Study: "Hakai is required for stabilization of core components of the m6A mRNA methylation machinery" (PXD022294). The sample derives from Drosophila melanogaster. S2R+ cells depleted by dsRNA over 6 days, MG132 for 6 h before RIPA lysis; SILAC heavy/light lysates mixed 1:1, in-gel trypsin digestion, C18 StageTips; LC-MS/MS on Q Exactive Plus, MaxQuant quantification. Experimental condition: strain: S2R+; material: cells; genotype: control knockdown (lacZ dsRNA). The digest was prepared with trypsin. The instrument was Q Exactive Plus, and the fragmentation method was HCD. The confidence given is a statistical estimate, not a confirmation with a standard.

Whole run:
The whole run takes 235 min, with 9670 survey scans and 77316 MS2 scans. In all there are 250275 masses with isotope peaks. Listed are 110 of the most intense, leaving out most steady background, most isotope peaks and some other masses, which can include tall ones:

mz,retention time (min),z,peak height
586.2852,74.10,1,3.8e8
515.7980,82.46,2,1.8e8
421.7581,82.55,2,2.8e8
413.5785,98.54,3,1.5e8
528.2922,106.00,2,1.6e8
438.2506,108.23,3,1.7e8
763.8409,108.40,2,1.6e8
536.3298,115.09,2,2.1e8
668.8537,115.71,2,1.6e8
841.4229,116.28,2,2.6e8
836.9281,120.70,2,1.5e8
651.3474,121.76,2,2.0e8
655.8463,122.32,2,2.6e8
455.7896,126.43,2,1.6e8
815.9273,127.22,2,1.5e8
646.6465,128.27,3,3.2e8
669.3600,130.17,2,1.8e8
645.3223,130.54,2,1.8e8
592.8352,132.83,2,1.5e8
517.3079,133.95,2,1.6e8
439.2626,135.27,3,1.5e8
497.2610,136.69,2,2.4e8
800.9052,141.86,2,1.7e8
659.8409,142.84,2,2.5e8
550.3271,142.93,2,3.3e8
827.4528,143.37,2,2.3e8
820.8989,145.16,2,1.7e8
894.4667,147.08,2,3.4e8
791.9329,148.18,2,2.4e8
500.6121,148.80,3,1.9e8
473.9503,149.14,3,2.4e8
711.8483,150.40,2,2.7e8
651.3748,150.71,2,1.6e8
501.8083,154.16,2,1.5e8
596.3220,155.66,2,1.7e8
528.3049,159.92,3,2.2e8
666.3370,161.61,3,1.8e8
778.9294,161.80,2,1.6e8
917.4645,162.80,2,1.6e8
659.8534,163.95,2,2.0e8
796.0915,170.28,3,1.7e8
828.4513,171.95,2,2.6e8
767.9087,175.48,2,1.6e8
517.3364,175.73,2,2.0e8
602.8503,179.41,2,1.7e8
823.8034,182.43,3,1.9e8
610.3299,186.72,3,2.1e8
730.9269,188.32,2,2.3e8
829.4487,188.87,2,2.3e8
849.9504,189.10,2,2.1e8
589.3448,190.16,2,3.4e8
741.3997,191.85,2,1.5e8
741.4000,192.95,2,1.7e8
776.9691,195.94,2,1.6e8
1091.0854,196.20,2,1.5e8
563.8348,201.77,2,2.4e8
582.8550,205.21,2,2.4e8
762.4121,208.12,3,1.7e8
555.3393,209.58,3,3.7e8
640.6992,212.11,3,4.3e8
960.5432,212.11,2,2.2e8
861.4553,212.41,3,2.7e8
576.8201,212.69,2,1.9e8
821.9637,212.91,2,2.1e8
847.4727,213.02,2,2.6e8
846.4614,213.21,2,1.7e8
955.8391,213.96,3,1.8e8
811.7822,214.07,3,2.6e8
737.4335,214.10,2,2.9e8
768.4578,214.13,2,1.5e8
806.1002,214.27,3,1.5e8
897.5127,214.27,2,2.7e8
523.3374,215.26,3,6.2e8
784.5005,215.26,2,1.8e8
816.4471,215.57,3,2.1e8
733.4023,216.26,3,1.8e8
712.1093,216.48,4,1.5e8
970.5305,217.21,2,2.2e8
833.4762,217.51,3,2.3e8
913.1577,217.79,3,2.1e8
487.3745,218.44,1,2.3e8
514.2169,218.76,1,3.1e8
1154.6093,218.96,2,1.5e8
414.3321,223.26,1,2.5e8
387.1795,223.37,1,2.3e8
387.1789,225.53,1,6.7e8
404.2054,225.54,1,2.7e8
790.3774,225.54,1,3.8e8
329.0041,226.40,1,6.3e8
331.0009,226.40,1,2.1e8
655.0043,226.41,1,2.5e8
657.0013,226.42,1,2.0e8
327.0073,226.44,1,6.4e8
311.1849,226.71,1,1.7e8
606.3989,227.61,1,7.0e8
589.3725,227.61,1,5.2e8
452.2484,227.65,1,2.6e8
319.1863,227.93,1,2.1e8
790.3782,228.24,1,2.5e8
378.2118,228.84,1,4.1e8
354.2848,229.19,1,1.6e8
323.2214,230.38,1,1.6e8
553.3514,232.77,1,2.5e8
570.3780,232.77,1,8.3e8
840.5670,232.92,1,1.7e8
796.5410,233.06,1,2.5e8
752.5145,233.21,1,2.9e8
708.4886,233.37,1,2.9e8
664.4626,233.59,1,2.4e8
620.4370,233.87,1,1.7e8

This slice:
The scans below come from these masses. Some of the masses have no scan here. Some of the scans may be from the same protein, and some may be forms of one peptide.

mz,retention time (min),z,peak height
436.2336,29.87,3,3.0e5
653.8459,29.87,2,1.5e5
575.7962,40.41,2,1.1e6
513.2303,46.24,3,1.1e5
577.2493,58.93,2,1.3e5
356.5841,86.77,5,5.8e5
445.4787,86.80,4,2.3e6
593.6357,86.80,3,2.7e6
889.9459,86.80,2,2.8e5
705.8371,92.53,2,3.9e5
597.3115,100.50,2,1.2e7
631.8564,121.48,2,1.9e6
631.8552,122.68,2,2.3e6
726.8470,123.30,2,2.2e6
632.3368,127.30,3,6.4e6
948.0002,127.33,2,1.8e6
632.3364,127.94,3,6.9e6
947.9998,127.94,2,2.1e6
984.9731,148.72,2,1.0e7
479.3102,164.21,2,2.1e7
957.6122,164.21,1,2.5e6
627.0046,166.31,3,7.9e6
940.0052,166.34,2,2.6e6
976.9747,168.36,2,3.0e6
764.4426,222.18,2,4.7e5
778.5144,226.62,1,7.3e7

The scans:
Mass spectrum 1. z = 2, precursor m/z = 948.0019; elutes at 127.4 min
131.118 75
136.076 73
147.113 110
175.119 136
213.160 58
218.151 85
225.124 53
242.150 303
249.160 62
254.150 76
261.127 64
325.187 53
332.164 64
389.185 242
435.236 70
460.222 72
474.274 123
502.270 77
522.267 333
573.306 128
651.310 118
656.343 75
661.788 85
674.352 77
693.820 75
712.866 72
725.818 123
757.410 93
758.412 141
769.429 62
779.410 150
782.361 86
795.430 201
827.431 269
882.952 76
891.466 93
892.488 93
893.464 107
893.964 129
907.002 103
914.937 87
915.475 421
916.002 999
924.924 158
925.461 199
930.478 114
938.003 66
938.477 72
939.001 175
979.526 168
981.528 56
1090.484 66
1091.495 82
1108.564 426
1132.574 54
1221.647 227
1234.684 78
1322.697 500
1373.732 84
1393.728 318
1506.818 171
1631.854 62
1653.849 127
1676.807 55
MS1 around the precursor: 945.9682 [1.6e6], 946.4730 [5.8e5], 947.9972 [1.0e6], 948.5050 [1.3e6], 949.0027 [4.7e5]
Call: LQM(ox)LATIESIKESPYR
Estimated probability: 0.99
Source protein: HMG-coA reductase degradation 3, isoform A (Hrd3, Q9V415)
Peaks accounted for: 136.08 -> imm(Y); 175.12 -> y1; 225.12 -> b2-NH3; 242.15 -> b2; 261.13 -> int(M(ox)L); 325.19 -> b3-CH4SO; 332.16 -> int(M(ox)LA); 389.19 -> b3; 435.24 -> y3; 460.22 -> int(QM(ox)LA); 474.27 -> a4; 502.27 -> b4; 522.27 -> y4; 573.31 -> b5; 651.31 -> y5; 656.34 -> b6-H2O; 674.35 -> b6; 769.43 -> b7-H2O; 779.41 -> y6; 795.43 -> y14-CH4SO^2; 827.43 -> y14^2; 882.95 -> y15-NH3^2; 891.47 -> y15^2; 892.49 -> y7; 916.00 -> p-CH4SO^2; 939.00 -> p-H2O^2; 979.53 -> y8; 1108.56 -> y9; 1221.65 -> y10; 1322.70 -> y11; 1373.73 -> b12; 1393.73 -> y12; 1506.82 -> y13; 1653.85 -> y14

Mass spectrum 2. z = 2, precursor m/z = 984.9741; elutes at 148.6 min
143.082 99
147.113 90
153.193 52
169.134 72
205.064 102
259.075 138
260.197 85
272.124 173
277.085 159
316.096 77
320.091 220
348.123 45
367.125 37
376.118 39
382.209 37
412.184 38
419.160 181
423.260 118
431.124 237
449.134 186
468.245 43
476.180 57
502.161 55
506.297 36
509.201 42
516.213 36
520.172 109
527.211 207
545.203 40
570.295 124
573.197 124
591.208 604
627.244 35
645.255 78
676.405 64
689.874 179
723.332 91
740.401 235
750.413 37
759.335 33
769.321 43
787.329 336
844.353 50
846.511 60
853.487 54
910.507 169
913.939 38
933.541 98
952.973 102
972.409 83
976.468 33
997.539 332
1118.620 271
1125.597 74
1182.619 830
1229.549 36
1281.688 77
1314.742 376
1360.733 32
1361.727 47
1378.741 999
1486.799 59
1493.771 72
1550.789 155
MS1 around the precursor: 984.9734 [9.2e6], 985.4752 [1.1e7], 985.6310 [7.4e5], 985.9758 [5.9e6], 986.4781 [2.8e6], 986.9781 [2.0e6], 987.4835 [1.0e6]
Call: AAEM(ox)GDPVGQSGLGLM(ox)YLK
Estimated probability: 0.99
Source protein: HMG-coA reductase degradation 3, isoform A (Hrd3, Q9V415)
Peaks accounted for: 143.08 -> b2; 147.11 -> y1; 205.06 -> int(M(ox)G); 259.08 -> int(EM(ox)-H2O); 260.20 -> y2; 272.12 -> b3; 277.09 -> int(EM(ox)); 320.09 -> int(M(ox)GD); 348.12 -> int(AEM(ox)); 382.21 -> int(PVGQ); 412.18 -> b5-CH4SO; 419.16 -> b4; 423.26 -> y3; 449.13 -> int(EM(ox)GD); 476.18 -> b5; 506.30 -> y4-CH4SO; 527.21 -> b6-CH4SO; 570.30 -> y4; 573.20 -> b6-H2O; 591.21 -> b6; 676.41 -> y6-CH4SO; 689.87 -> y13^2; 723.33 -> b8-CH4SO; 740.40 -> y6; 759.34 -> a8; 769.32 -> b8-H2O; 787.33 -> b8; 844.35 -> b9; 846.51 -> y8-CH4SO; 853.49 -> y7; 910.51 -> y8; 913.94 -> y17^2; 933.54 -> y9-CH4SO; 952.97 -> p-CH4SO^2; 972.41 -> b10; 976.47 -> p-NH3^2; 997.54 -> y9; 1118.62 -> y11-CH4SO; 1125.60 -> y10; 1182.62 -> y11; 1229.55 -> b13; 1281.69 -> y12; 1314.74 -> y13-CH4SO; 1360.73 -> y13-H2O; 1361.73 -> y13-H2O iso1; 1378.74 -> y13; 1486.80 -> y15-CH4SO; 1493.77 -> y14; 1550.79 -> y15

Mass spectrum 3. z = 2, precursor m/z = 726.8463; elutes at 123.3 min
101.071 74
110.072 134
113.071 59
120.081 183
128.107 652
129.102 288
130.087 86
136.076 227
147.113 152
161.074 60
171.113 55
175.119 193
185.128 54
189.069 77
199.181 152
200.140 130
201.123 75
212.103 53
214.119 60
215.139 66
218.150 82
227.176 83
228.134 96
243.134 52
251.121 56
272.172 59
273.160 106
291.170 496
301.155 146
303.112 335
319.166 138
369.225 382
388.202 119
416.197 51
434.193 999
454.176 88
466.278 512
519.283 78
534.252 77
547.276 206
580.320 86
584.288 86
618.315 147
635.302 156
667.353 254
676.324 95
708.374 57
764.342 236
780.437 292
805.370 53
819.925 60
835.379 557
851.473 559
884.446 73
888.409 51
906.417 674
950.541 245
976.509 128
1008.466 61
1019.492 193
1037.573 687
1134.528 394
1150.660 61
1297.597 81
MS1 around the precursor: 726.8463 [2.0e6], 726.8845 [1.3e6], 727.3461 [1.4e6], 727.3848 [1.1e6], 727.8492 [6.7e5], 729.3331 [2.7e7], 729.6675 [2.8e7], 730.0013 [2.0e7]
Call: (ac)-LYDLAAETNSDAK
Estimated probability: 0.85
Could also be: other (confidence 0.15)
Source protein: HMG-coA reductase degradation 3, isoform A (Hrd3, Q9V415)
Peaks accounted for: 128.11 -> a1; 129.10 -> y1-H2O; 130.09 -> y1-NH3; 136.08 -> imm(Y); 147.11 -> y1; 185.13 -> int(LA); 200.14 -> y2-H2O; 201.12 -> y2-NH3; 218.15 -> y2; 291.17 -> a2; 301.16 -> b2-H2O; 319.17 -> b2; 434.19 -> b3; 519.28 -> a4; 534.25 -> y5; 547.28 -> b4; 618.32 -> b5; 635.30 -> y6; 764.34 -> y7; 835.38 -> y8; 888.41 -> y9-H2O; 906.42 -> y9; 1019.49 -> y10; 1134.53 -> y11; 1297.60 -> y12

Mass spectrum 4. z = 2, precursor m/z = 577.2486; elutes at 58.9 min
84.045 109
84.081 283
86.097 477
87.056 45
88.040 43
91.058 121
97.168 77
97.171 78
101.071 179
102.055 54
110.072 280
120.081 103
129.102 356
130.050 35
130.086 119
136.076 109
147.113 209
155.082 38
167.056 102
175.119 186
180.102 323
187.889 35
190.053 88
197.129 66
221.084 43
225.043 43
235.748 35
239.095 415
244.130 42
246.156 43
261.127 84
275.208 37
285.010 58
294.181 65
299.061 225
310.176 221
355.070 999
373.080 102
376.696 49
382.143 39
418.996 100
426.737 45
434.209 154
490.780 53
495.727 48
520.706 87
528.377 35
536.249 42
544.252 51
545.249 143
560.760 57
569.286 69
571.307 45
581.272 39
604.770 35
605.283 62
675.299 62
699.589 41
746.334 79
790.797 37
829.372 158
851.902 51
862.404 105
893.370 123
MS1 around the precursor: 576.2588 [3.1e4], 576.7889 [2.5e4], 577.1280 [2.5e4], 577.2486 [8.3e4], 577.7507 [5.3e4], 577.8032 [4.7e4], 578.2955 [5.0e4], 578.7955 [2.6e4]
Call: LM(ox)M(ox)AYSDYK
Estimated probability: 0.99
Source protein: HMG-coA reductase degradation 3, isoform A (Hrd3, Q9V415)
Peaks accounted for: 84.08 -> imm(K-NH3); 86.10 -> imm(L/I); 88.04 -> imm(D); 129.10 -> y1-H2O; 130.09 -> y1-NH3; 136.08 -> imm(Y); 147.11 -> y1; 197.13 -> b2-CH4SO; 261.13 -> b2; 310.18 -> y2; 382.14 -> int(M(ox)AY); 520.71 -> y8^2; 545.25 -> p-CH4SO^2; 675.30 -> y5; 746.33 -> y6; 829.37 -> y7-CH4SO; 893.37 -> y7

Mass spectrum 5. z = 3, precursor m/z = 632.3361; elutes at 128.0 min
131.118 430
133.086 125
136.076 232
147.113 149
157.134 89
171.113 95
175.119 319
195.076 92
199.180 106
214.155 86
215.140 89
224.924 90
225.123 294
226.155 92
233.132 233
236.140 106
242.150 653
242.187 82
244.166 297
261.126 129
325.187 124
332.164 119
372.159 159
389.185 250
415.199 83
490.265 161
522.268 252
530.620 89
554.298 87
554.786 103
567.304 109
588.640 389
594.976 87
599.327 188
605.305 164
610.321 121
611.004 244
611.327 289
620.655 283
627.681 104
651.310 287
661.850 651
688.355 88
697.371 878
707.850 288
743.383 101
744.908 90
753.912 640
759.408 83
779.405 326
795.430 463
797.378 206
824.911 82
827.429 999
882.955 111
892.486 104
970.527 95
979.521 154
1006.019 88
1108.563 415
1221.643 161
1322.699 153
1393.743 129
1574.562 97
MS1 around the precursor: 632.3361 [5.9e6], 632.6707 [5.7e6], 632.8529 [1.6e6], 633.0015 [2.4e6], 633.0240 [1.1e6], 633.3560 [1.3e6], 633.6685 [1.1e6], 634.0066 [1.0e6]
Same neutral mass as scan 1, in a different charge state. Recurring here: scan 1's y6, y7, y8, y9, y10, y11, y12 and y14^2.
Call: LQM(ox)LATIESIKESPYR
Estimated probability: 0.99
Source protein: HMG-coA reductase degradation 3, isoform A (Hrd3, Q9V415)
Peaks accounted for: 136.08 -> imm(Y); 175.12 -> y1; 214.16 -> a2; 215.14 -> int(TI); 225.12 -> b2-NH3; 233.13 -> int(M(ox)L-CO); 242.15 -> b2; 242.19 -> int(IK); 261.13 -> int(M(ox)L); 325.19 -> b3-CH4SO; 332.16 -> int(M(ox)LA); 372.16 -> b3-NH3; 389.19 -> b3; 490.27 -> y8^2; 522.27 -> y4; 554.79 -> y9^2; 611.00 -> p-CH4SO^3; 611.33 -> y10^2; 651.31 -> y5; 661.85 -> y11^2; 697.37 -> y12^2; 744.91 -> y13-H2O^2; 753.91 -> y13^2; 779.41 -> y6; 795.43 -> y14-CH4SO^2; 827.43 -> y14^2; 892.49 -> y7; 979.52 -> y8; 1108.56 -> y9; 1221.64 -> y10; 1322.70 -> y11; 1393.74 -> y12

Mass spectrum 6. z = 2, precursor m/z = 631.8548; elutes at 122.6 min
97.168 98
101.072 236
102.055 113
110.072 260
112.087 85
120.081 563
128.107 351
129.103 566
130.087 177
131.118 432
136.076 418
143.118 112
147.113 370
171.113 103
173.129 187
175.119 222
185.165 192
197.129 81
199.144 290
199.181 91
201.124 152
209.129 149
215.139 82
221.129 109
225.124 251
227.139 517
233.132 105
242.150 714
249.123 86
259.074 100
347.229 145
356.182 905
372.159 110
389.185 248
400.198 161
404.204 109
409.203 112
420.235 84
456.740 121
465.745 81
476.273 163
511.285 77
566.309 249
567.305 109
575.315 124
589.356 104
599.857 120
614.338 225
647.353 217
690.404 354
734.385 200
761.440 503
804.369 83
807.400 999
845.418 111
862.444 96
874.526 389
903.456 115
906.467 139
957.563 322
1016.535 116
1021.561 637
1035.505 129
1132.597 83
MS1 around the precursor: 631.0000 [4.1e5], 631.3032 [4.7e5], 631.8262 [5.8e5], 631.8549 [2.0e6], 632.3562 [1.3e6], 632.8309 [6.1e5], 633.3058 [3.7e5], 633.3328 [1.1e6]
Against scan 5, the neutral mass is about 632.29 Da lighter. Recurring here: that scan's b2 and b3. Shifted by that mass: that scan's y6 to 147.11 (y1 here), y8 to 347.23 (y3 here), y9 to 476.27 (y4 here), y10 to 589.36 (y5 here), y11 to 690.40 (y6 here).
Call: LQM(ox)LATIESIK
Estimated probability: 0.99
Source protein: HMG-coA reductase degradation 3, isoform A (Hrd3, Q9V415)
Peaks accounted for: 101.07 -> imm(Q); 102.06 -> imm(E); 129.10 -> y1-H2O; 130.09 -> y1-NH3; 147.11 -> y1; 225.12 -> b2-NH3; 242.15 -> b2; 347.23 -> y3; 372.16 -> b3-NH3; 389.19 -> b3; 476.27 -> y4; 511.29 -> y9^2; 566.31 -> y10-H2O^2; 575.32 -> y10^2; 589.36 -> y5; 599.86 -> p-CH4SO^2; 690.40 -> y6; 761.44 -> y7; 874.53 -> y8; 957.56 -> y9-CH4SO; 1021.56 -> y9; 1132.60 -> y10-NH3

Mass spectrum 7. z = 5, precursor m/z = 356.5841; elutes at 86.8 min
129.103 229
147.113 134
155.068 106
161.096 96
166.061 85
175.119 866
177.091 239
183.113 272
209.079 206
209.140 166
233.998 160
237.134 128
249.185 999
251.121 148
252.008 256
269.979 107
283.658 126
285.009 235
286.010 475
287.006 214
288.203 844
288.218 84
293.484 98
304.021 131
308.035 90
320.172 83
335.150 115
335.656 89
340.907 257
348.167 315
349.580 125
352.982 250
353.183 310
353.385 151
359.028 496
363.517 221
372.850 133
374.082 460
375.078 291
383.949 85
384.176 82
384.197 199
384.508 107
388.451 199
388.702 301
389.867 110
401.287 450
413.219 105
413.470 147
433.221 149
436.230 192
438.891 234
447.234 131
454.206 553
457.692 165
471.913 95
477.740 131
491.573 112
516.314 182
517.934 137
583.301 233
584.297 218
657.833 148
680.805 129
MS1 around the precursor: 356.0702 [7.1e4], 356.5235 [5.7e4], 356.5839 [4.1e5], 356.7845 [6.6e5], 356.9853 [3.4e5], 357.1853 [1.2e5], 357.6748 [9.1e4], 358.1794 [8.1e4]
Call: EVHVFNDRHEDLIR
Estimated probability: 0.99
Source protein: HMG-coA reductase degradation 3, isoform A (Hrd3, Q9V415)
Peaks accounted for: 175.12 -> y1; 288.20 -> y2; 348.17 -> b3-H2O; 352.98 -> p-H2O^5; 353.18 -> p-NH3^5; 353.39 -> p-NH3^5 iso1; 389.87 -> y9^3; 401.29 -> y3; 438.89 -> y10^3; 447.23 -> b4-H2O; 471.91 -> y11^3; 516.31 -> y4; 584.30 -> y9^2; 657.83 -> y10^2; 680.81 -> b11-H2O^2

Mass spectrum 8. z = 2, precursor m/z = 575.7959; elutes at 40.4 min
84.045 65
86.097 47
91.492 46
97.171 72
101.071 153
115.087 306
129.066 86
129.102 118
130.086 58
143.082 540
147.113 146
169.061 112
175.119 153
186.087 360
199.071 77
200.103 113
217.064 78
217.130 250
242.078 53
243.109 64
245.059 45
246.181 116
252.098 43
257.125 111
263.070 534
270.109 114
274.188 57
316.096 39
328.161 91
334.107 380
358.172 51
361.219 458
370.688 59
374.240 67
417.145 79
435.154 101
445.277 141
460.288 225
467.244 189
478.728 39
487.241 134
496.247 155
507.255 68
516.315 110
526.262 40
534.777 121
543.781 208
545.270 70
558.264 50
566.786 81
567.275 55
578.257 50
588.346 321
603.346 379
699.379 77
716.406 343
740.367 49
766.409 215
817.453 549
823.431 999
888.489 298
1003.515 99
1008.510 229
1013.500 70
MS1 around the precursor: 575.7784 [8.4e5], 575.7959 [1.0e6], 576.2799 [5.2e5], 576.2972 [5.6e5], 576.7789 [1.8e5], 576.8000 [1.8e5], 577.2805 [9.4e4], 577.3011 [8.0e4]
Call: AAGQGYSAAQVK
Estimated probability: 0.99
Source protein: HMG-coA reductase degradation 3, isoform A (Hrd3, Q9V415)
Peaks accounted for: 84.05 -> imm(Q-NH3); 101.07 -> imm(Q); 115.09 -> a2; 129.10 -> y1-H2O; 130.09 -> y1-NH3; 143.08 -> b2; 147.11 -> y1; 200.10 -> b3; 243.11 -> int(GQG); 246.18 -> y2; 257.13 -> int(AGQ); 328.16 -> b4; 358.17 -> int(SAAQ); 374.24 -> y3; 445.28 -> y4; 467.24 -> y9-H2O^2; 496.25 -> y10-NH3^2; 516.32 -> y5; 566.79 -> p-H2O^2; 603.35 -> y6; 766.41 -> y7; 823.43 -> y8; 1008.51 -> y10
Probable second peptide in the scan: M(ox)DATQQVSVR (2+), giving 175.12 -> y1; 263.07 -> b2; 274.19 -> y2; 334.11 -> b3; 361.22 -> y3; 435.15 -> b4; 460.29 -> y4; 588.35 -> y5; 716.41 -> y6; 817.45 -> y7; 888.49 -> y8; 1003.52 -> y9

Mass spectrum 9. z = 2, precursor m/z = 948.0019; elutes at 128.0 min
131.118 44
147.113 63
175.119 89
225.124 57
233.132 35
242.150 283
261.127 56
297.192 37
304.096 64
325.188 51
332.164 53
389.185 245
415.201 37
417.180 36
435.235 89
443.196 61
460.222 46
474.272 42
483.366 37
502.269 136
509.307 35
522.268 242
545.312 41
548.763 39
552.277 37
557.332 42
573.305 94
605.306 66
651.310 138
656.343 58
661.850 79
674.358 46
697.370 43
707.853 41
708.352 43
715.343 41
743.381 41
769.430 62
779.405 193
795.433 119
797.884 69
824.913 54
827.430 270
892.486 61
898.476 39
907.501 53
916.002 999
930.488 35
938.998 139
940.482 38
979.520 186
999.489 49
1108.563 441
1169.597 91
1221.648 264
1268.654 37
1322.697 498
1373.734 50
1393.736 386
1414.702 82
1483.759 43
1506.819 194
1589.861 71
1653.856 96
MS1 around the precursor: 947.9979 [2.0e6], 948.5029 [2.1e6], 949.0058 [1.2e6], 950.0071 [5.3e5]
Same precursor as scan 1. Recurring here: scan 1's y8, y9, y10, y11, y12, y13, y14 and y14^2.
Call: LQM(ox)LATIESIKESPYR
Estimated probability: 0.99
Source protein: HMG-coA reductase degradation 3, isoform A (Hrd3, Q9V415)
Peaks accounted for: 175.12 -> y1; 225.12 -> b2-NH3; 233.13 -> int(M(ox)L-CO); 242.15 -> b2; 261.13 -> int(M(ox)L); 325.19 -> b3-CH4SO; 332.16 -> int(M(ox)LA); 389.19 -> b3; 435.24 -> y3; 460.22 -> int(QM(ox)LA); 474.27 -> a4; 502.27 -> b4; 509.31 -> b5-CH4SO; 522.27 -> y4; 545.31 -> a5; 573.31 -> b5; 651.31 -> y5; 656.34 -> b6-H2O; 661.85 -> y11^2; 674.36 -> b6; 697.37 -> y12^2; 769.43 -> b7-H2O; 779.41 -> y6; 795.43 -> y14-CH4SO^2; 827.43 -> y14^2; 892.49 -> y7; 898.48 -> b8-H2O; 916.00 -> p-CH4SO^2; 939.00 -> p-H2O^2; 979.52 -> y8; 1108.56 -> y9; 1221.65 -> y10; 1322.70 -> y11; 1373.73 -> b12; 1393.74 -> y12; 1506.82 -> y13; 1589.86 -> y14-CH4SO; 1653.86 -> y14

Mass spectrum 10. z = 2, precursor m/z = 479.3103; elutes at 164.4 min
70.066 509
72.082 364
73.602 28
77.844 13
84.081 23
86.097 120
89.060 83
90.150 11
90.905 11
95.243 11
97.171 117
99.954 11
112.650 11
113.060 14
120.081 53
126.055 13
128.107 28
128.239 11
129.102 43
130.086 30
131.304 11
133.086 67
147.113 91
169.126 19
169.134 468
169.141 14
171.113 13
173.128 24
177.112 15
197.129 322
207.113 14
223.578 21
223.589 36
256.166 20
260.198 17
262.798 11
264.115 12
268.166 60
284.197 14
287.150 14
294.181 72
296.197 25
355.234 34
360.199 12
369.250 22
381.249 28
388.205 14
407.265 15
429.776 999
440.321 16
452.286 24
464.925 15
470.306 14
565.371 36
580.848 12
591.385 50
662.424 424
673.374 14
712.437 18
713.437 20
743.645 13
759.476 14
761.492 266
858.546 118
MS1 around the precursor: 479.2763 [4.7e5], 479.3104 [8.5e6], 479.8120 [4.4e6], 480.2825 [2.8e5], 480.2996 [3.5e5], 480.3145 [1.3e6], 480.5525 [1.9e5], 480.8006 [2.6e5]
Call: VPVAIALFK
Estimated probability: 0.99
Source protein: HMG-coA reductase degradation 3, isoform A (Hrd3, Q9V415)
Peaks accounted for: 70.07 -> imm(P); 72.08 -> imm(V); 84.08 -> imm(K-NH3); 86.10 -> imm(L/I); 120.08 -> imm(F); 129.10 -> y1-H2O; 130.09 -> y1-NH3; 147.11 -> y1; 169.13 -> a2; 171.11 -> int(VA); 197.13 -> b2; 256.17 -> int(AIA); 268.17 -> int(PVA); 284.20 -> int(VAI); 294.18 -> y2; 296.20 -> b3; 355.23 -> int(VAIA); 369.25 -> int(AIAL); 381.25 -> y7^2; 407.27 -> y3; 429.78 -> y8^2; 452.29 -> int(PVAIA); 470.31 -> p-H2O^2; 565.37 -> int(PVAIAL); 591.39 -> y5; 662.42 -> y6; 761.49 -> y7; 858.55 -> y8

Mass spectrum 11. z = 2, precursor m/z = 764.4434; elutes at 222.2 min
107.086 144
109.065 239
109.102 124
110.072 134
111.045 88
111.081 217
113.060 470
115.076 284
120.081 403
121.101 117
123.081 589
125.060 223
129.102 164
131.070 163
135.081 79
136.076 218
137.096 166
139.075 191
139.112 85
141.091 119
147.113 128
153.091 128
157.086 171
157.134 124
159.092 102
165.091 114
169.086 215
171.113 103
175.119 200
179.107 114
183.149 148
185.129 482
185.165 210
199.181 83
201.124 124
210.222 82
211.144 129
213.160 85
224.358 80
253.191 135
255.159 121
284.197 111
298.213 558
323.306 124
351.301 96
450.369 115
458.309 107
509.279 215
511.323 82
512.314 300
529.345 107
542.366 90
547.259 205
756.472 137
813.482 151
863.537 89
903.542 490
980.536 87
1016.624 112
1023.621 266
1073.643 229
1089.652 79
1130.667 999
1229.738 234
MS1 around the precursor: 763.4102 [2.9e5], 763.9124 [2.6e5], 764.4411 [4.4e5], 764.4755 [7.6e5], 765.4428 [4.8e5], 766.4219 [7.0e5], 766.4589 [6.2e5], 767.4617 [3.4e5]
Call: no confident match

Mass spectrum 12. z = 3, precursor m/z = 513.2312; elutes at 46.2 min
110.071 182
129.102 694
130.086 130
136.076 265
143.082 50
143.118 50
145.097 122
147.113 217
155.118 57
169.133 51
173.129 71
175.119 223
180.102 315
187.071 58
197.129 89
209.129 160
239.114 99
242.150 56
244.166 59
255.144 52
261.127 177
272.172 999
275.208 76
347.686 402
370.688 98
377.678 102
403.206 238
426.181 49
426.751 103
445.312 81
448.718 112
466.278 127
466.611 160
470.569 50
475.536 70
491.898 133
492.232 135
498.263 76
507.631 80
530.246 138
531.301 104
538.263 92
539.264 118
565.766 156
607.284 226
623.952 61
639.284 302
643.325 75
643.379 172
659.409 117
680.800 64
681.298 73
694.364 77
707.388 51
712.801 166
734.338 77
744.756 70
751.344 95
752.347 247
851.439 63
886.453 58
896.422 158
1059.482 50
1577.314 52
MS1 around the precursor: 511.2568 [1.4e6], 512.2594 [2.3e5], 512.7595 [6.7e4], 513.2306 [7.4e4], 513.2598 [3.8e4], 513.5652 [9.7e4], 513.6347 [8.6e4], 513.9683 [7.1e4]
Relative to scan 4, the neutral mass is about 384.19 Da heavier. The peaks in common include scan 4's b2. Moved by the same mass, divided by the ion's charge: that scan's y1 to 531.30 (y4 here), y2 to 694.36 (y5 here), y5 to 1059.48 (y8 here), y8^2 to 712.80 (y11^2 here).
Call: LM(ox)M(ox)AYSDYKNNR
Estimated probability: 0.99
Source protein: HMG-coA reductase degradation 3, isoform A (Hrd3, Q9V415)
Peaks accounted for: 136.08 -> imm(Y); 175.12 -> y1; 197.13 -> b2-CH4SO; 261.13 -> b2; 347.69 -> y5^2; 403.21 -> y3; 448.72 -> y7^2; 475.54 -> y11^3; 491.90 -> p-CH4SO^3; 492.23 -> p-CH4SO^3 iso1; 530.25 -> y8^2; 531.30 -> y4; 565.77 -> y9^2; 607.28 -> y10-CH4SO^2; 639.28 -> y10^2; 680.80 -> y11-CH4SO^2; 681.30 -> y11-CH4SO^2 iso1; 694.36 -> y5; 712.80 -> y11^2; 896.42 -> y7; 1059.48 -> y8

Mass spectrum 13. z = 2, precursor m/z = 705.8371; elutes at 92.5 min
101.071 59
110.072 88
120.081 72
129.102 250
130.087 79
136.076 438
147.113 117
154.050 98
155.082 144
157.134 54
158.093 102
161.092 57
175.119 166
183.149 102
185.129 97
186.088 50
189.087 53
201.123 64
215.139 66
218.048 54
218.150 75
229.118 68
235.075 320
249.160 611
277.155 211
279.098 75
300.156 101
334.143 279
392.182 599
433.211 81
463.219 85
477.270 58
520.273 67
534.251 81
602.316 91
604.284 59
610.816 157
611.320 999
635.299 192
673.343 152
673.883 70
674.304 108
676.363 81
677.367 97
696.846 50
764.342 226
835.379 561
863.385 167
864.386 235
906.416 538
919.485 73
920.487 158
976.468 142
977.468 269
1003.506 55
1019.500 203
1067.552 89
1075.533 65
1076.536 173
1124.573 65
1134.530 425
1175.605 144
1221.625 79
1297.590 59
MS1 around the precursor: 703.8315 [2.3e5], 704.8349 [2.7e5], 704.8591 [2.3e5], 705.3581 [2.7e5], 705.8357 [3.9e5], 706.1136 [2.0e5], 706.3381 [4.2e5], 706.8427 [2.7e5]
Against scan 3, this peptide measures about 42.02 Da lighter. Shared peaks include scan 3's y5, y6, y7, y8, y9, y10, y11 and y12. Shifted by that mass: scan 3's b2 to 277.16, b3 to 392.18.
Call: LYDLAAETNSDAK
Estimated probability: 0.90
Source protein: HMG-coA reductase degradation 3, isoform A (Hrd3, Q9V415)
Peaks accounted for: 129.10 -> y1-H2O; 130.09 -> y1-NH3; 136.08 -> imm(Y); 147.11 -> y1; 157.13 -> int(LA-CO); 185.13 -> int(LA); 201.12 -> y2-NH3; 218.15 -> y2; 229.12 -> int(DL); 249.16 -> a2; 277.16 -> b2; 279.10 -> int(YD); 300.16 -> int(DLA); 392.18 -> b3; 463.22 -> int(YDLA); 534.25 -> y5; 635.30 -> y6; 764.34 -> y7; 835.38 -> y8; 906.42 -> y9; 1019.50 -> y10; 1134.53 -> y11; 1297.59 -> y12

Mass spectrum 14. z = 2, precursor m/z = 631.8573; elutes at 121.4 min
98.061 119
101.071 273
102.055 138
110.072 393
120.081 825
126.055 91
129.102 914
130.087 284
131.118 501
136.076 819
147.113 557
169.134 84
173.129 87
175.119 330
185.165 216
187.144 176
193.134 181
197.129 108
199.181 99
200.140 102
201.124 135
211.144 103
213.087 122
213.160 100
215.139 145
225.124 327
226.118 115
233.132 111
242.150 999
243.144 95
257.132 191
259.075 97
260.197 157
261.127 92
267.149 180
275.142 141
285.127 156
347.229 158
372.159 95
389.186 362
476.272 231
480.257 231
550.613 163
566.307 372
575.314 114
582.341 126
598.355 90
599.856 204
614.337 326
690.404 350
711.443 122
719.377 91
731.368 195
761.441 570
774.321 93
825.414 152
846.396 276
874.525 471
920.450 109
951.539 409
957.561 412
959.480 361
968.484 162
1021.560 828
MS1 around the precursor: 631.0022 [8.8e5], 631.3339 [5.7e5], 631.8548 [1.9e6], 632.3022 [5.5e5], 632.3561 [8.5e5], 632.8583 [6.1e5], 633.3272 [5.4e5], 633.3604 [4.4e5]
Same precursor as scan 6. Shared peaks include that scan's y1, y3, y4, y6, y7, y8, y9 and y10^2.
Call: LQM(ox)LATIESIK
Estimated probability: 0.99
Source protein: HMG-coA reductase degradation 3, isoform A (Hrd3, Q9V415)
Peaks accounted for: 101.07 -> imm(Q); 102.06 -> imm(E); 129.10 -> y1-H2O; 130.09 -> y1-NH3; 147.11 -> y1; 225.12 -> b2-NH3; 242.15 -> b2; 260.20 -> y2; 347.23 -> y3; 372.16 -> b3-NH3; 389.19 -> b3; 476.27 -> y4; 566.31 -> y10-H2O^2; 575.31 -> y10^2; 599.86 -> p-CH4SO^2; 690.40 -> y6; 761.44 -> y7; 874.53 -> y8; 957.56 -> y9-CH4SO; 1021.56 -> y9

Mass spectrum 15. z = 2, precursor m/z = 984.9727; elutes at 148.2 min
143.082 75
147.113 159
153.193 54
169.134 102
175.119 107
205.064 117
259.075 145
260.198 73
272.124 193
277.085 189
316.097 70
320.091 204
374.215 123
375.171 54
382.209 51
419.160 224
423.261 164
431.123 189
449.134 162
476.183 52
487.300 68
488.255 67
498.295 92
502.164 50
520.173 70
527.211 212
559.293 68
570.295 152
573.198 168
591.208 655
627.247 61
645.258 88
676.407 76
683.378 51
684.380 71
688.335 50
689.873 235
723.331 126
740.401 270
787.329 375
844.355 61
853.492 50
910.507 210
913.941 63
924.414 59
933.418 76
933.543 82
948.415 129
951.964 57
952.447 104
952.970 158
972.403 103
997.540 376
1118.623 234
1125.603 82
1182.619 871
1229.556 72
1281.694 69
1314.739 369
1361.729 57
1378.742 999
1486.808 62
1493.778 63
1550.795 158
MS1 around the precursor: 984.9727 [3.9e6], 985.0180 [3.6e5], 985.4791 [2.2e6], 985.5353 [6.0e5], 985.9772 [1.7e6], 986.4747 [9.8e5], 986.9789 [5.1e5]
Same precursor as scan 2 and at about the same time. The peaks in common include scan 2's y10, y11, y12, y13, y13^2, y14, y15 and y17^2.
Call: AAEM(ox)GDPVGQSGLGLM(ox)YLK
Estimated probability: 0.99
Source protein: HMG-coA reductase degradation 3, isoform A (Hrd3, Q9V415)
Peaks accounted for: 143.08 -> b2; 147.11 -> y1; 205.06 -> int(M(ox)G); 259.08 -> int(EM(ox)-H2O); 260.20 -> y2; 272.12 -> b3; 277.09 -> int(EM(ox)); 320.09 -> int(M(ox)GD); 382.21 -> int(PVGQ); 419.16 -> b4; 423.26 -> y3; 449.13 -> int(EM(ox)GD); 476.18 -> b5; 527.21 -> b6-CH4SO; 570.30 -> y4; 573.20 -> b6-H2O; 591.21 -> b6; 676.41 -> y6-CH4SO; 683.38 -> y5; 689.87 -> y13^2; 723.33 -> b8-CH4SO; 740.40 -> y6; 787.33 -> b8; 844.36 -> b9; 853.49 -> y7; 910.51 -> y8; 913.94 -> y17^2; 933.54 -> y9-CH4SO; 952.97 -> p-CH4SO^2; 972.40 -> b10; 997.54 -> y9; 1118.62 -> y11-CH4SO; 1125.60 -> y10; 1182.62 -> y11; 1229.56 -> b13; 1281.69 -> y12; 1314.74 -> y13-CH4SO; 1361.73 -> y13-NH3; 1378.74 -> y13; 1493.78 -> y14; 1550.80 -> y15

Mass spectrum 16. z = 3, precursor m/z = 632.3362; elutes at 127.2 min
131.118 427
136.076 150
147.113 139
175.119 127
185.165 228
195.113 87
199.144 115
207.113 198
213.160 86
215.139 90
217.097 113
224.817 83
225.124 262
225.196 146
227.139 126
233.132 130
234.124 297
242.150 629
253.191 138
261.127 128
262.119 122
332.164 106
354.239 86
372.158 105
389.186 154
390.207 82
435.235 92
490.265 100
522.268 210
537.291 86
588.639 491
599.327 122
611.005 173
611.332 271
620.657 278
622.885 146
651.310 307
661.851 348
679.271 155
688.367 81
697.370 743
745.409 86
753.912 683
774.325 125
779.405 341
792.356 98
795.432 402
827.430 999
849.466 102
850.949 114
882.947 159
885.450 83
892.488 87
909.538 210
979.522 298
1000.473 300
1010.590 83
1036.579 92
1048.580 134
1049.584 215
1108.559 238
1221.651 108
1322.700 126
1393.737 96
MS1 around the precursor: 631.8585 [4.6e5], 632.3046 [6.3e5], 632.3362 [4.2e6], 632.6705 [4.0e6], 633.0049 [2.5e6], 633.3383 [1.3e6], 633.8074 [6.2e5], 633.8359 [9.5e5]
The same precursor as scan 5. Shared peaks include scan 5's y10, y10^2, y11, y11^2, y12, y12^2, y13^2 and y14^2.
Call: LQM(ox)LATIESIKESPYR
Estimated probability: 0.99
Source protein: HMG-coA reductase degradation 3, isoform A (Hrd3, Q9V415)
Peaks accounted for: 136.08 -> imm(Y); 175.12 -> y1; 215.14 -> int(TI); 225.12 -> b2-NH3; 233.13 -> int(M(ox)L-CO); 242.15 -> b2; 261.13 -> int(M(ox)L); 332.16 -> int(M(ox)LA); 372.16 -> b3-NH3; 389.19 -> b3; 390.21 -> y6^2; 435.24 -> y3; 490.27 -> y8^2; 522.27 -> y4; 611.01 -> p-CH4SO^3; 611.33 -> y10^2; 651.31 -> y5; 661.85 -> y11^2; 688.37 -> y12-H2O^2; 697.37 -> y12^2; 753.91 -> y13^2; 779.41 -> y6; 795.43 -> y14-CH4SO^2; 827.43 -> y14^2; 882.95 -> y15-NH3^2; 892.49 -> y7; 979.52 -> y8; 1108.56 -> y9; 1221.65 -> y10; 1322.70 -> y11; 1393.74 -> y12

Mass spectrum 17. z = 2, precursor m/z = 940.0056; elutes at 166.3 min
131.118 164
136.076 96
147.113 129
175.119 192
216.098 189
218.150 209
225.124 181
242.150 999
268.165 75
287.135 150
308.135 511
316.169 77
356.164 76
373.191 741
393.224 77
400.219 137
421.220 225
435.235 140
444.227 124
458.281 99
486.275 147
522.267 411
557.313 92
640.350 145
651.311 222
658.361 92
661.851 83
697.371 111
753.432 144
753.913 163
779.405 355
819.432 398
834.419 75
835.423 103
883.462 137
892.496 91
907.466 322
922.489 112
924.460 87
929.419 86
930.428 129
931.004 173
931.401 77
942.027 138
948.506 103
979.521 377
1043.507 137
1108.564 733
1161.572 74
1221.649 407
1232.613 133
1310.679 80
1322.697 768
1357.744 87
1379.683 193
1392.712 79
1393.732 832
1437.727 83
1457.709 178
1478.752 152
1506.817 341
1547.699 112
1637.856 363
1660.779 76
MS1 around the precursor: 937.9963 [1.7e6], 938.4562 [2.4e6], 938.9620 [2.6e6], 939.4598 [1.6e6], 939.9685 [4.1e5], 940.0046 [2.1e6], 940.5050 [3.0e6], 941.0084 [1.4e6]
Compared with scan 5, the neutral mass is about 15.99 Da lighter. The peaks in common include that scan's y8, y9, y10, y11, y11^2, y12, y12^2 and y13^2. Moved by the same mass, divided by the ion's charge: scan 5's b3 to 373.19, y14^2 to 819.43.
Call: LQMLATIESIKESPYR
Estimated probability: 0.99
Source protein: HMG-coA reductase degradation 3, isoform A (Hrd3, Q9V415)
Peaks accounted for: 136.08 -> imm(Y); 175.12 -> y1; 225.12 -> b2-NH3; 242.15 -> b2; 316.17 -> int(MLA); 356.16 -> b3-NH3; 373.19 -> b3; 435.24 -> y3; 444.23 -> int(QMLA); 458.28 -> a4; 486.28 -> b4; 522.27 -> y4; 557.31 -> b5; 640.35 -> b6-H2O; 651.31 -> y5; 658.36 -> b6; 661.85 -> y11^2; 697.37 -> y12^2; 753.43 -> b7-H2O; 753.91 -> y13^2; 779.41 -> y6; 819.43 -> y14^2; 883.46 -> y15^2; 892.50 -> y7; 931.00 -> p-H2O^2; 979.52 -> y8; 1108.56 -> y9; 1221.65 -> y10; 1322.70 -> y11; 1357.74 -> b12; 1393.73 -> y12; 1506.82 -> y13; 1637.86 -> y14

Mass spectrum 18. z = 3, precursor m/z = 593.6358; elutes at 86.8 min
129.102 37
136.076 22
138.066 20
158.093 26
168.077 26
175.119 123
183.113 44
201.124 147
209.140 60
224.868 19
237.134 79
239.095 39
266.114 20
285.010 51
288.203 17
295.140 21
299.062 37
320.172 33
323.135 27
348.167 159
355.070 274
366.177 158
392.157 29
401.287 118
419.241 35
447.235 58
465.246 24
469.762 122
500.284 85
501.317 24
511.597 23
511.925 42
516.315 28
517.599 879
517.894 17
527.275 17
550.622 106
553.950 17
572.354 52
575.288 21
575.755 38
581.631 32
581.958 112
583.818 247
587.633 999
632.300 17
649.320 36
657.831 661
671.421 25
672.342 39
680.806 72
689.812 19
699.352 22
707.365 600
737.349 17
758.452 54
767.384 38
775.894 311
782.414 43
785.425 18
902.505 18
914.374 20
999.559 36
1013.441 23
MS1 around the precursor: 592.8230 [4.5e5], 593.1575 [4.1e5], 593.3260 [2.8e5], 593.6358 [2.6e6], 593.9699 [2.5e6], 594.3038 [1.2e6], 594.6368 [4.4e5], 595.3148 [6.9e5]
Same neutral mass as scan 7, at another charge and at about the same time. The peaks in common include that scan's y1, y2, y3, y4 and y10^2.
Call: EVHVFNDRHEDLIR
Estimated probability: 0.99
Source protein: HMG-coA reductase degradation 3, isoform A (Hrd3, Q9V415)
Peaks accounted for: 158.09 -> y1-NH3; 175.12 -> y1; 201.12 -> a2; 209.14 -> int(VH-CO); 237.13 -> int(VH); 288.20 -> y2; 348.17 -> b3-H2O; 366.18 -> b3; 401.29 -> y3; 447.24 -> b4-H2O; 465.25 -> b4; 469.76 -> y7^2; 516.32 -> y4; 517.60 -> y12^3; 527.28 -> y8^2; 550.62 -> y13^3; 575.29 -> y9-H2O^2; 587.63 -> p-H2O^3; 632.30 -> b10^2; 649.32 -> y10-NH3^2; 657.83 -> y10^2; 680.81 -> b11-H2O^2; 689.81 -> b11^2; 707.37 -> y11^2; 737.35 -> b12-H2O^2; 767.38 -> y12-NH3^2; 775.89 -> y12^2; 782.41 -> y6

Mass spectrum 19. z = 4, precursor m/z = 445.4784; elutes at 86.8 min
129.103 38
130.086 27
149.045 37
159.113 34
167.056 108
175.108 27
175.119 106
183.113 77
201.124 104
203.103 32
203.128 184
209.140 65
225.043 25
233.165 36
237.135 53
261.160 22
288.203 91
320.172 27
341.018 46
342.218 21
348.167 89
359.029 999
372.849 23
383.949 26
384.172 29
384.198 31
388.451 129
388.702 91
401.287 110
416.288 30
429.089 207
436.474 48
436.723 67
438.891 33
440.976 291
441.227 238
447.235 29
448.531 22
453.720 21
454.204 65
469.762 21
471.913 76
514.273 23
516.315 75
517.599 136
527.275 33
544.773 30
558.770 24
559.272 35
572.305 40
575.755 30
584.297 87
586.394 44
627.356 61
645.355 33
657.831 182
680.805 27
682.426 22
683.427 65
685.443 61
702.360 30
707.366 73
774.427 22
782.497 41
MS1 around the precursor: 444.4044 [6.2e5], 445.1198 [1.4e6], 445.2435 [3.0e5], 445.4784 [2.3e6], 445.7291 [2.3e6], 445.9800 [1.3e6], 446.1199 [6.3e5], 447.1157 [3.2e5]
The same neutral mass as scan 7, in a different charge state and at about the same time. The peaks in common include scan 7's y1, y2, y3, y4, y9^2, y10^2, y10^3 and y11^3.
Call: EVHVFNDRHEDLIR
Estimated probability: 0.99
Source protein: HMG-coA reductase degradation 3, isoform A (Hrd3, Q9V415)
Peaks accounted for: 175.12 -> y1; 201.12 -> a2; 288.20 -> y2; 348.17 -> b3-H2O; 388.45 -> y12^4; 388.70 -> y12^4 iso1; 401.29 -> y3; 438.89 -> y10^3; 440.98 -> p-H2O^4; 441.23 -> p-NH3^4; 447.24 -> b4-H2O; 469.76 -> y7^2; 471.91 -> y11^3; 516.32 -> y4; 517.60 -> y12^3; 527.28 -> y8^2; 558.77 -> b9-H2O^2; 584.30 -> y9^2; 645.36 -> y5; 657.83 -> y10^2; 680.81 -> b11-H2O^2; 707.37 -> y11^2

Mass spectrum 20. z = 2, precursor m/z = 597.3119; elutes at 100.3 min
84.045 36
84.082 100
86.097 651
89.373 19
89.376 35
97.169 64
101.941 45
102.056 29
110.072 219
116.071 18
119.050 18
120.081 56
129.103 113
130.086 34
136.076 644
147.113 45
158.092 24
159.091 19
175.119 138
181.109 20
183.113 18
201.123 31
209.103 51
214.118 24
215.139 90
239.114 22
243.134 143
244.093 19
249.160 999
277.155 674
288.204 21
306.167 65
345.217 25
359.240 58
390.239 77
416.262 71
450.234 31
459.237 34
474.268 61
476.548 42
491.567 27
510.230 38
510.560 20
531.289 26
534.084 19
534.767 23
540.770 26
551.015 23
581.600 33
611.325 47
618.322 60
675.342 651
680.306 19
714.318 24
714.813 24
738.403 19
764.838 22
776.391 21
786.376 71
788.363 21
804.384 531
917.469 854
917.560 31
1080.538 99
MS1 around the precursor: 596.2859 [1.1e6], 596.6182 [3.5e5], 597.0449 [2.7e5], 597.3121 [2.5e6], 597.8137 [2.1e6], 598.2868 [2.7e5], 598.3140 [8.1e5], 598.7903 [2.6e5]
Call: LYLEGSDQIR
Estimated probability: 0.99
Source protein: HMG-coA reductase degradation 3, isoform A (Hrd3, Q9V415)
Peaks accounted for: 84.05 -> imm(E-H2O); 86.10 -> imm(L/I); 102.06 -> imm(E); 136.08 -> imm(Y); 158.09 -> y1-NH3; 175.12 -> y1; 215.14 -> int(LE-CO); 243.13 -> int(LE); 244.09 -> int(DQ); 249.16 -> a2; 277.16 -> b2; 288.20 -> y2; 390.24 -> b3; 416.26 -> y3; 450.23 -> y8-H2O^2; 459.24 -> y8^2; 531.29 -> y4; 540.77 -> y9^2; 618.32 -> y5; 675.34 -> y6; 786.38 -> y7-H2O; 804.38 -> y7; 917.47 -> y8; 1080.54 -> y9

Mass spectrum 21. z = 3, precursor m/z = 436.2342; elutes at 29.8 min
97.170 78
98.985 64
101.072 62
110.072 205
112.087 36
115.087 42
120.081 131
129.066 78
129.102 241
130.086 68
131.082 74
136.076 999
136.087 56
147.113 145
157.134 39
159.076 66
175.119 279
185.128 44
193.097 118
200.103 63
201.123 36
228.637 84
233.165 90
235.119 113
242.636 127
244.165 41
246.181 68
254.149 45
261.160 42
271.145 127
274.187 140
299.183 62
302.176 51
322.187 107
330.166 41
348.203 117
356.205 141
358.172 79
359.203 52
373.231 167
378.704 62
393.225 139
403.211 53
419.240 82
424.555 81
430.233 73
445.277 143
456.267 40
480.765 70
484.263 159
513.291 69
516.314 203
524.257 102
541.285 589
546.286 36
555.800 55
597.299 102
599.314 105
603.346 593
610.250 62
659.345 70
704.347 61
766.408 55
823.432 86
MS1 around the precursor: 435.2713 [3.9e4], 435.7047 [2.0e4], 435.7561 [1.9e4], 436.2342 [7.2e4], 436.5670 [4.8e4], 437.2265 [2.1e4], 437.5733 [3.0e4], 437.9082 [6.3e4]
Against scan 8, this peptide measures about 156.10 Da heavier. The peaks in common include that scan's y1, y2, y4, y5, y6, y7 and y8. Moved by the same mass: that scan's b2 to 299.18 (b3 here), b3 to 356.21 (b4 here), b4 to 484.26 (b5 here).
Call: RAAGQGYSAAQVK
Estimated probability: 0.99
Source protein: HMG-coA reductase degradation 3, isoform A (Hrd3, Q9V415)
Peaks accounted for: 101.07 -> imm(Q); 112.09 -> imm(R-NH3); 129.07 -> int(AG); 129.10 -> y1-H2O; 130.09 -> y1-NH3; 131.08 -> int(SA-CO); 136.08 -> imm(Y); 147.11 -> y1; 159.08 -> int(SA); 200.10 -> int(AQ); 242.64 -> b5^2; 246.18 -> y2; 271.15 -> b6^2; 299.18 -> b3; 302.18 -> y6^2; 356.21 -> b4; 358.17 -> int(SAAQ); 403.21 -> y8-H2O^2; 430.23 -> p-H2O^3; 445.28 -> y4; 456.27 -> a5; 484.26 -> b5; 513.29 -> a6; 516.31 -> y5; 524.26 -> b6-NH3; 541.29 -> b6; 603.35 -> y6; 704.35 -> b7; 766.41 -> y7; 823.43 -> y8

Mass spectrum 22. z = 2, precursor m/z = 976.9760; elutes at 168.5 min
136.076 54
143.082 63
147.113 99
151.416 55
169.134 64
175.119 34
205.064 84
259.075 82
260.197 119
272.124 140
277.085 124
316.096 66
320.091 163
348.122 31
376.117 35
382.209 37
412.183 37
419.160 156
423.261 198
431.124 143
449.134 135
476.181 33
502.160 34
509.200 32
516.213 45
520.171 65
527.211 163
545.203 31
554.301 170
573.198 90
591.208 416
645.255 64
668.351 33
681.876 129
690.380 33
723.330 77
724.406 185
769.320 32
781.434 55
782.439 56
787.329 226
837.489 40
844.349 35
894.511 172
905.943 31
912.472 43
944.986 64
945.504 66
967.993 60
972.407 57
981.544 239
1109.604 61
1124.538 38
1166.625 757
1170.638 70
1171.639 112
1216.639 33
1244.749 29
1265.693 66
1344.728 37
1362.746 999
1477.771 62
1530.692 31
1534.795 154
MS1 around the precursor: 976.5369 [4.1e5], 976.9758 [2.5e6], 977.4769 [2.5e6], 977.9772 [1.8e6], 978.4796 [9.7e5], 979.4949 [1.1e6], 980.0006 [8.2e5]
Against scan 15, this peptide measures about 15.99 Da lighter. Shared peaks include that scan's b5, b6, b8, b9, b10, y1, y2 and y3. Shifted by that mass: that scan's y4 to 554.30, y6 to 724.41, y7 to 837.49, y8 to 894.51, y9 to 981.54.
Call: AAEM(ox)GDPVGQSGLGLMYLK
Estimated probability: 0.99
Source protein: HMG-coA reductase degradation 3, isoform A (Hrd3, Q9V415)
Peaks accounted for: 136.08 -> imm(Y); 143.08 -> b2; 147.11 -> y1; 205.06 -> int(M(ox)G); 259.08 -> int(EM(ox)-H2O); 260.20 -> y2; 272.12 -> b3; 277.09 -> int(EM(ox)); 320.09 -> int(M(ox)GD); 348.12 -> int(AEM(ox)); 382.21 -> int(PVGQ); 412.18 -> b5-CH4SO; 419.16 -> b4; 423.26 -> y3; 449.13 -> int(EM(ox)GD); 476.18 -> b5; 527.21 -> b6-CH4SO; 554.30 -> y4; 573.20 -> b6-H2O; 591.21 -> b6; 681.88 -> y13^2; 723.33 -> b8-CH4SO; 724.41 -> y6; 769.32 -> b8-H2O; 787.33 -> b8; 837.49 -> y7; 844.35 -> b9; 894.51 -> y8; 905.94 -> y17^2; 972.41 -> b10; 981.54 -> y9; 1109.60 -> y10; 1166.63 -> y11; 1265.69 -> y12; 1344.73 -> y13-H2O; 1362.75 -> y13; 1477.77 -> y14; 1530.69 -> b16; 1534.80 -> y15

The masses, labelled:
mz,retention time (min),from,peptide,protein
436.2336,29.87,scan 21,RAAGQGYSAAQVK,Hrd3
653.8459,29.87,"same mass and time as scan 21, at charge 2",RAAGQGYSAAQVK,Hrd3
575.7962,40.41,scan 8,AAGQGYSAAQVK,Hrd3
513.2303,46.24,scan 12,LM(ox)M(ox)AYSDYKNNR,Hrd3
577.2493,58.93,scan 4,LM(ox)M(ox)AYSDYK,Hrd3
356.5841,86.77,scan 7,EVHVFNDRHEDLIR,Hrd3
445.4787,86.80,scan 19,EVHVFNDRHEDLIR,Hrd3
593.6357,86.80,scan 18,EVHVFNDRHEDLIR,Hrd3
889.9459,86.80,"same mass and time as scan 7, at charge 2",EVHVFNDRHEDLIR,Hrd3
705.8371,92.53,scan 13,LYDLAAETNSDAK,Hrd3
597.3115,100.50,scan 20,LYLEGSDQIR,Hrd3
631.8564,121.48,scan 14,LQM(ox)LATIESIK,Hrd3
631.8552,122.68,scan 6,LQM(ox)LATIESIK,Hrd3
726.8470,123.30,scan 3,(ac)-LYDLAAETNSDAK,Hrd3
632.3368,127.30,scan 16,LQM(ox)LATIESIKESPYR,Hrd3
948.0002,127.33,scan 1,LQM(ox)LATIESIKESPYR,Hrd3
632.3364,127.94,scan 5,LQM(ox)LATIESIKESPYR,Hrd3
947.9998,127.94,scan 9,LQM(ox)LATIESIKESPYR,Hrd3
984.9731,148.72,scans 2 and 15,AAEM(ox)GDPVGQSGLGLM(ox)YLK,Hrd3
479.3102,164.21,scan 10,VPVAIALFK,Hrd3
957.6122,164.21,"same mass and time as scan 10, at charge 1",VPVAIALFK,Hrd3
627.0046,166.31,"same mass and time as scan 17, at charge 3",LQMLATIESIKESPYR,Hrd3
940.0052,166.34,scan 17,LQMLATIESIKESPYR,Hrd3
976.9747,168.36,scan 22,AAEM(ox)GDPVGQSGLGLMYLK,Hrd3
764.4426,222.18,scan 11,no label,-
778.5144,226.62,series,"probably a PEG-type polymer or detergent, in a series 44.026 Da apart in neutral mass",-

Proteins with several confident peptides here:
- Scans 1, 2, 3, 4, 5, 6, 7, 8, 9, 10, 12, 13, 14, 15, 16, 17, 18, 19, 20, 21 and 22: 11 peptides of HMG-coA reductase degradation 3, isoform A (Hrd3, Q9V415). These scans cover residues 379-388, 401-419, 519-530, 561-574, 581-593 and 651-688 of its 819 residues.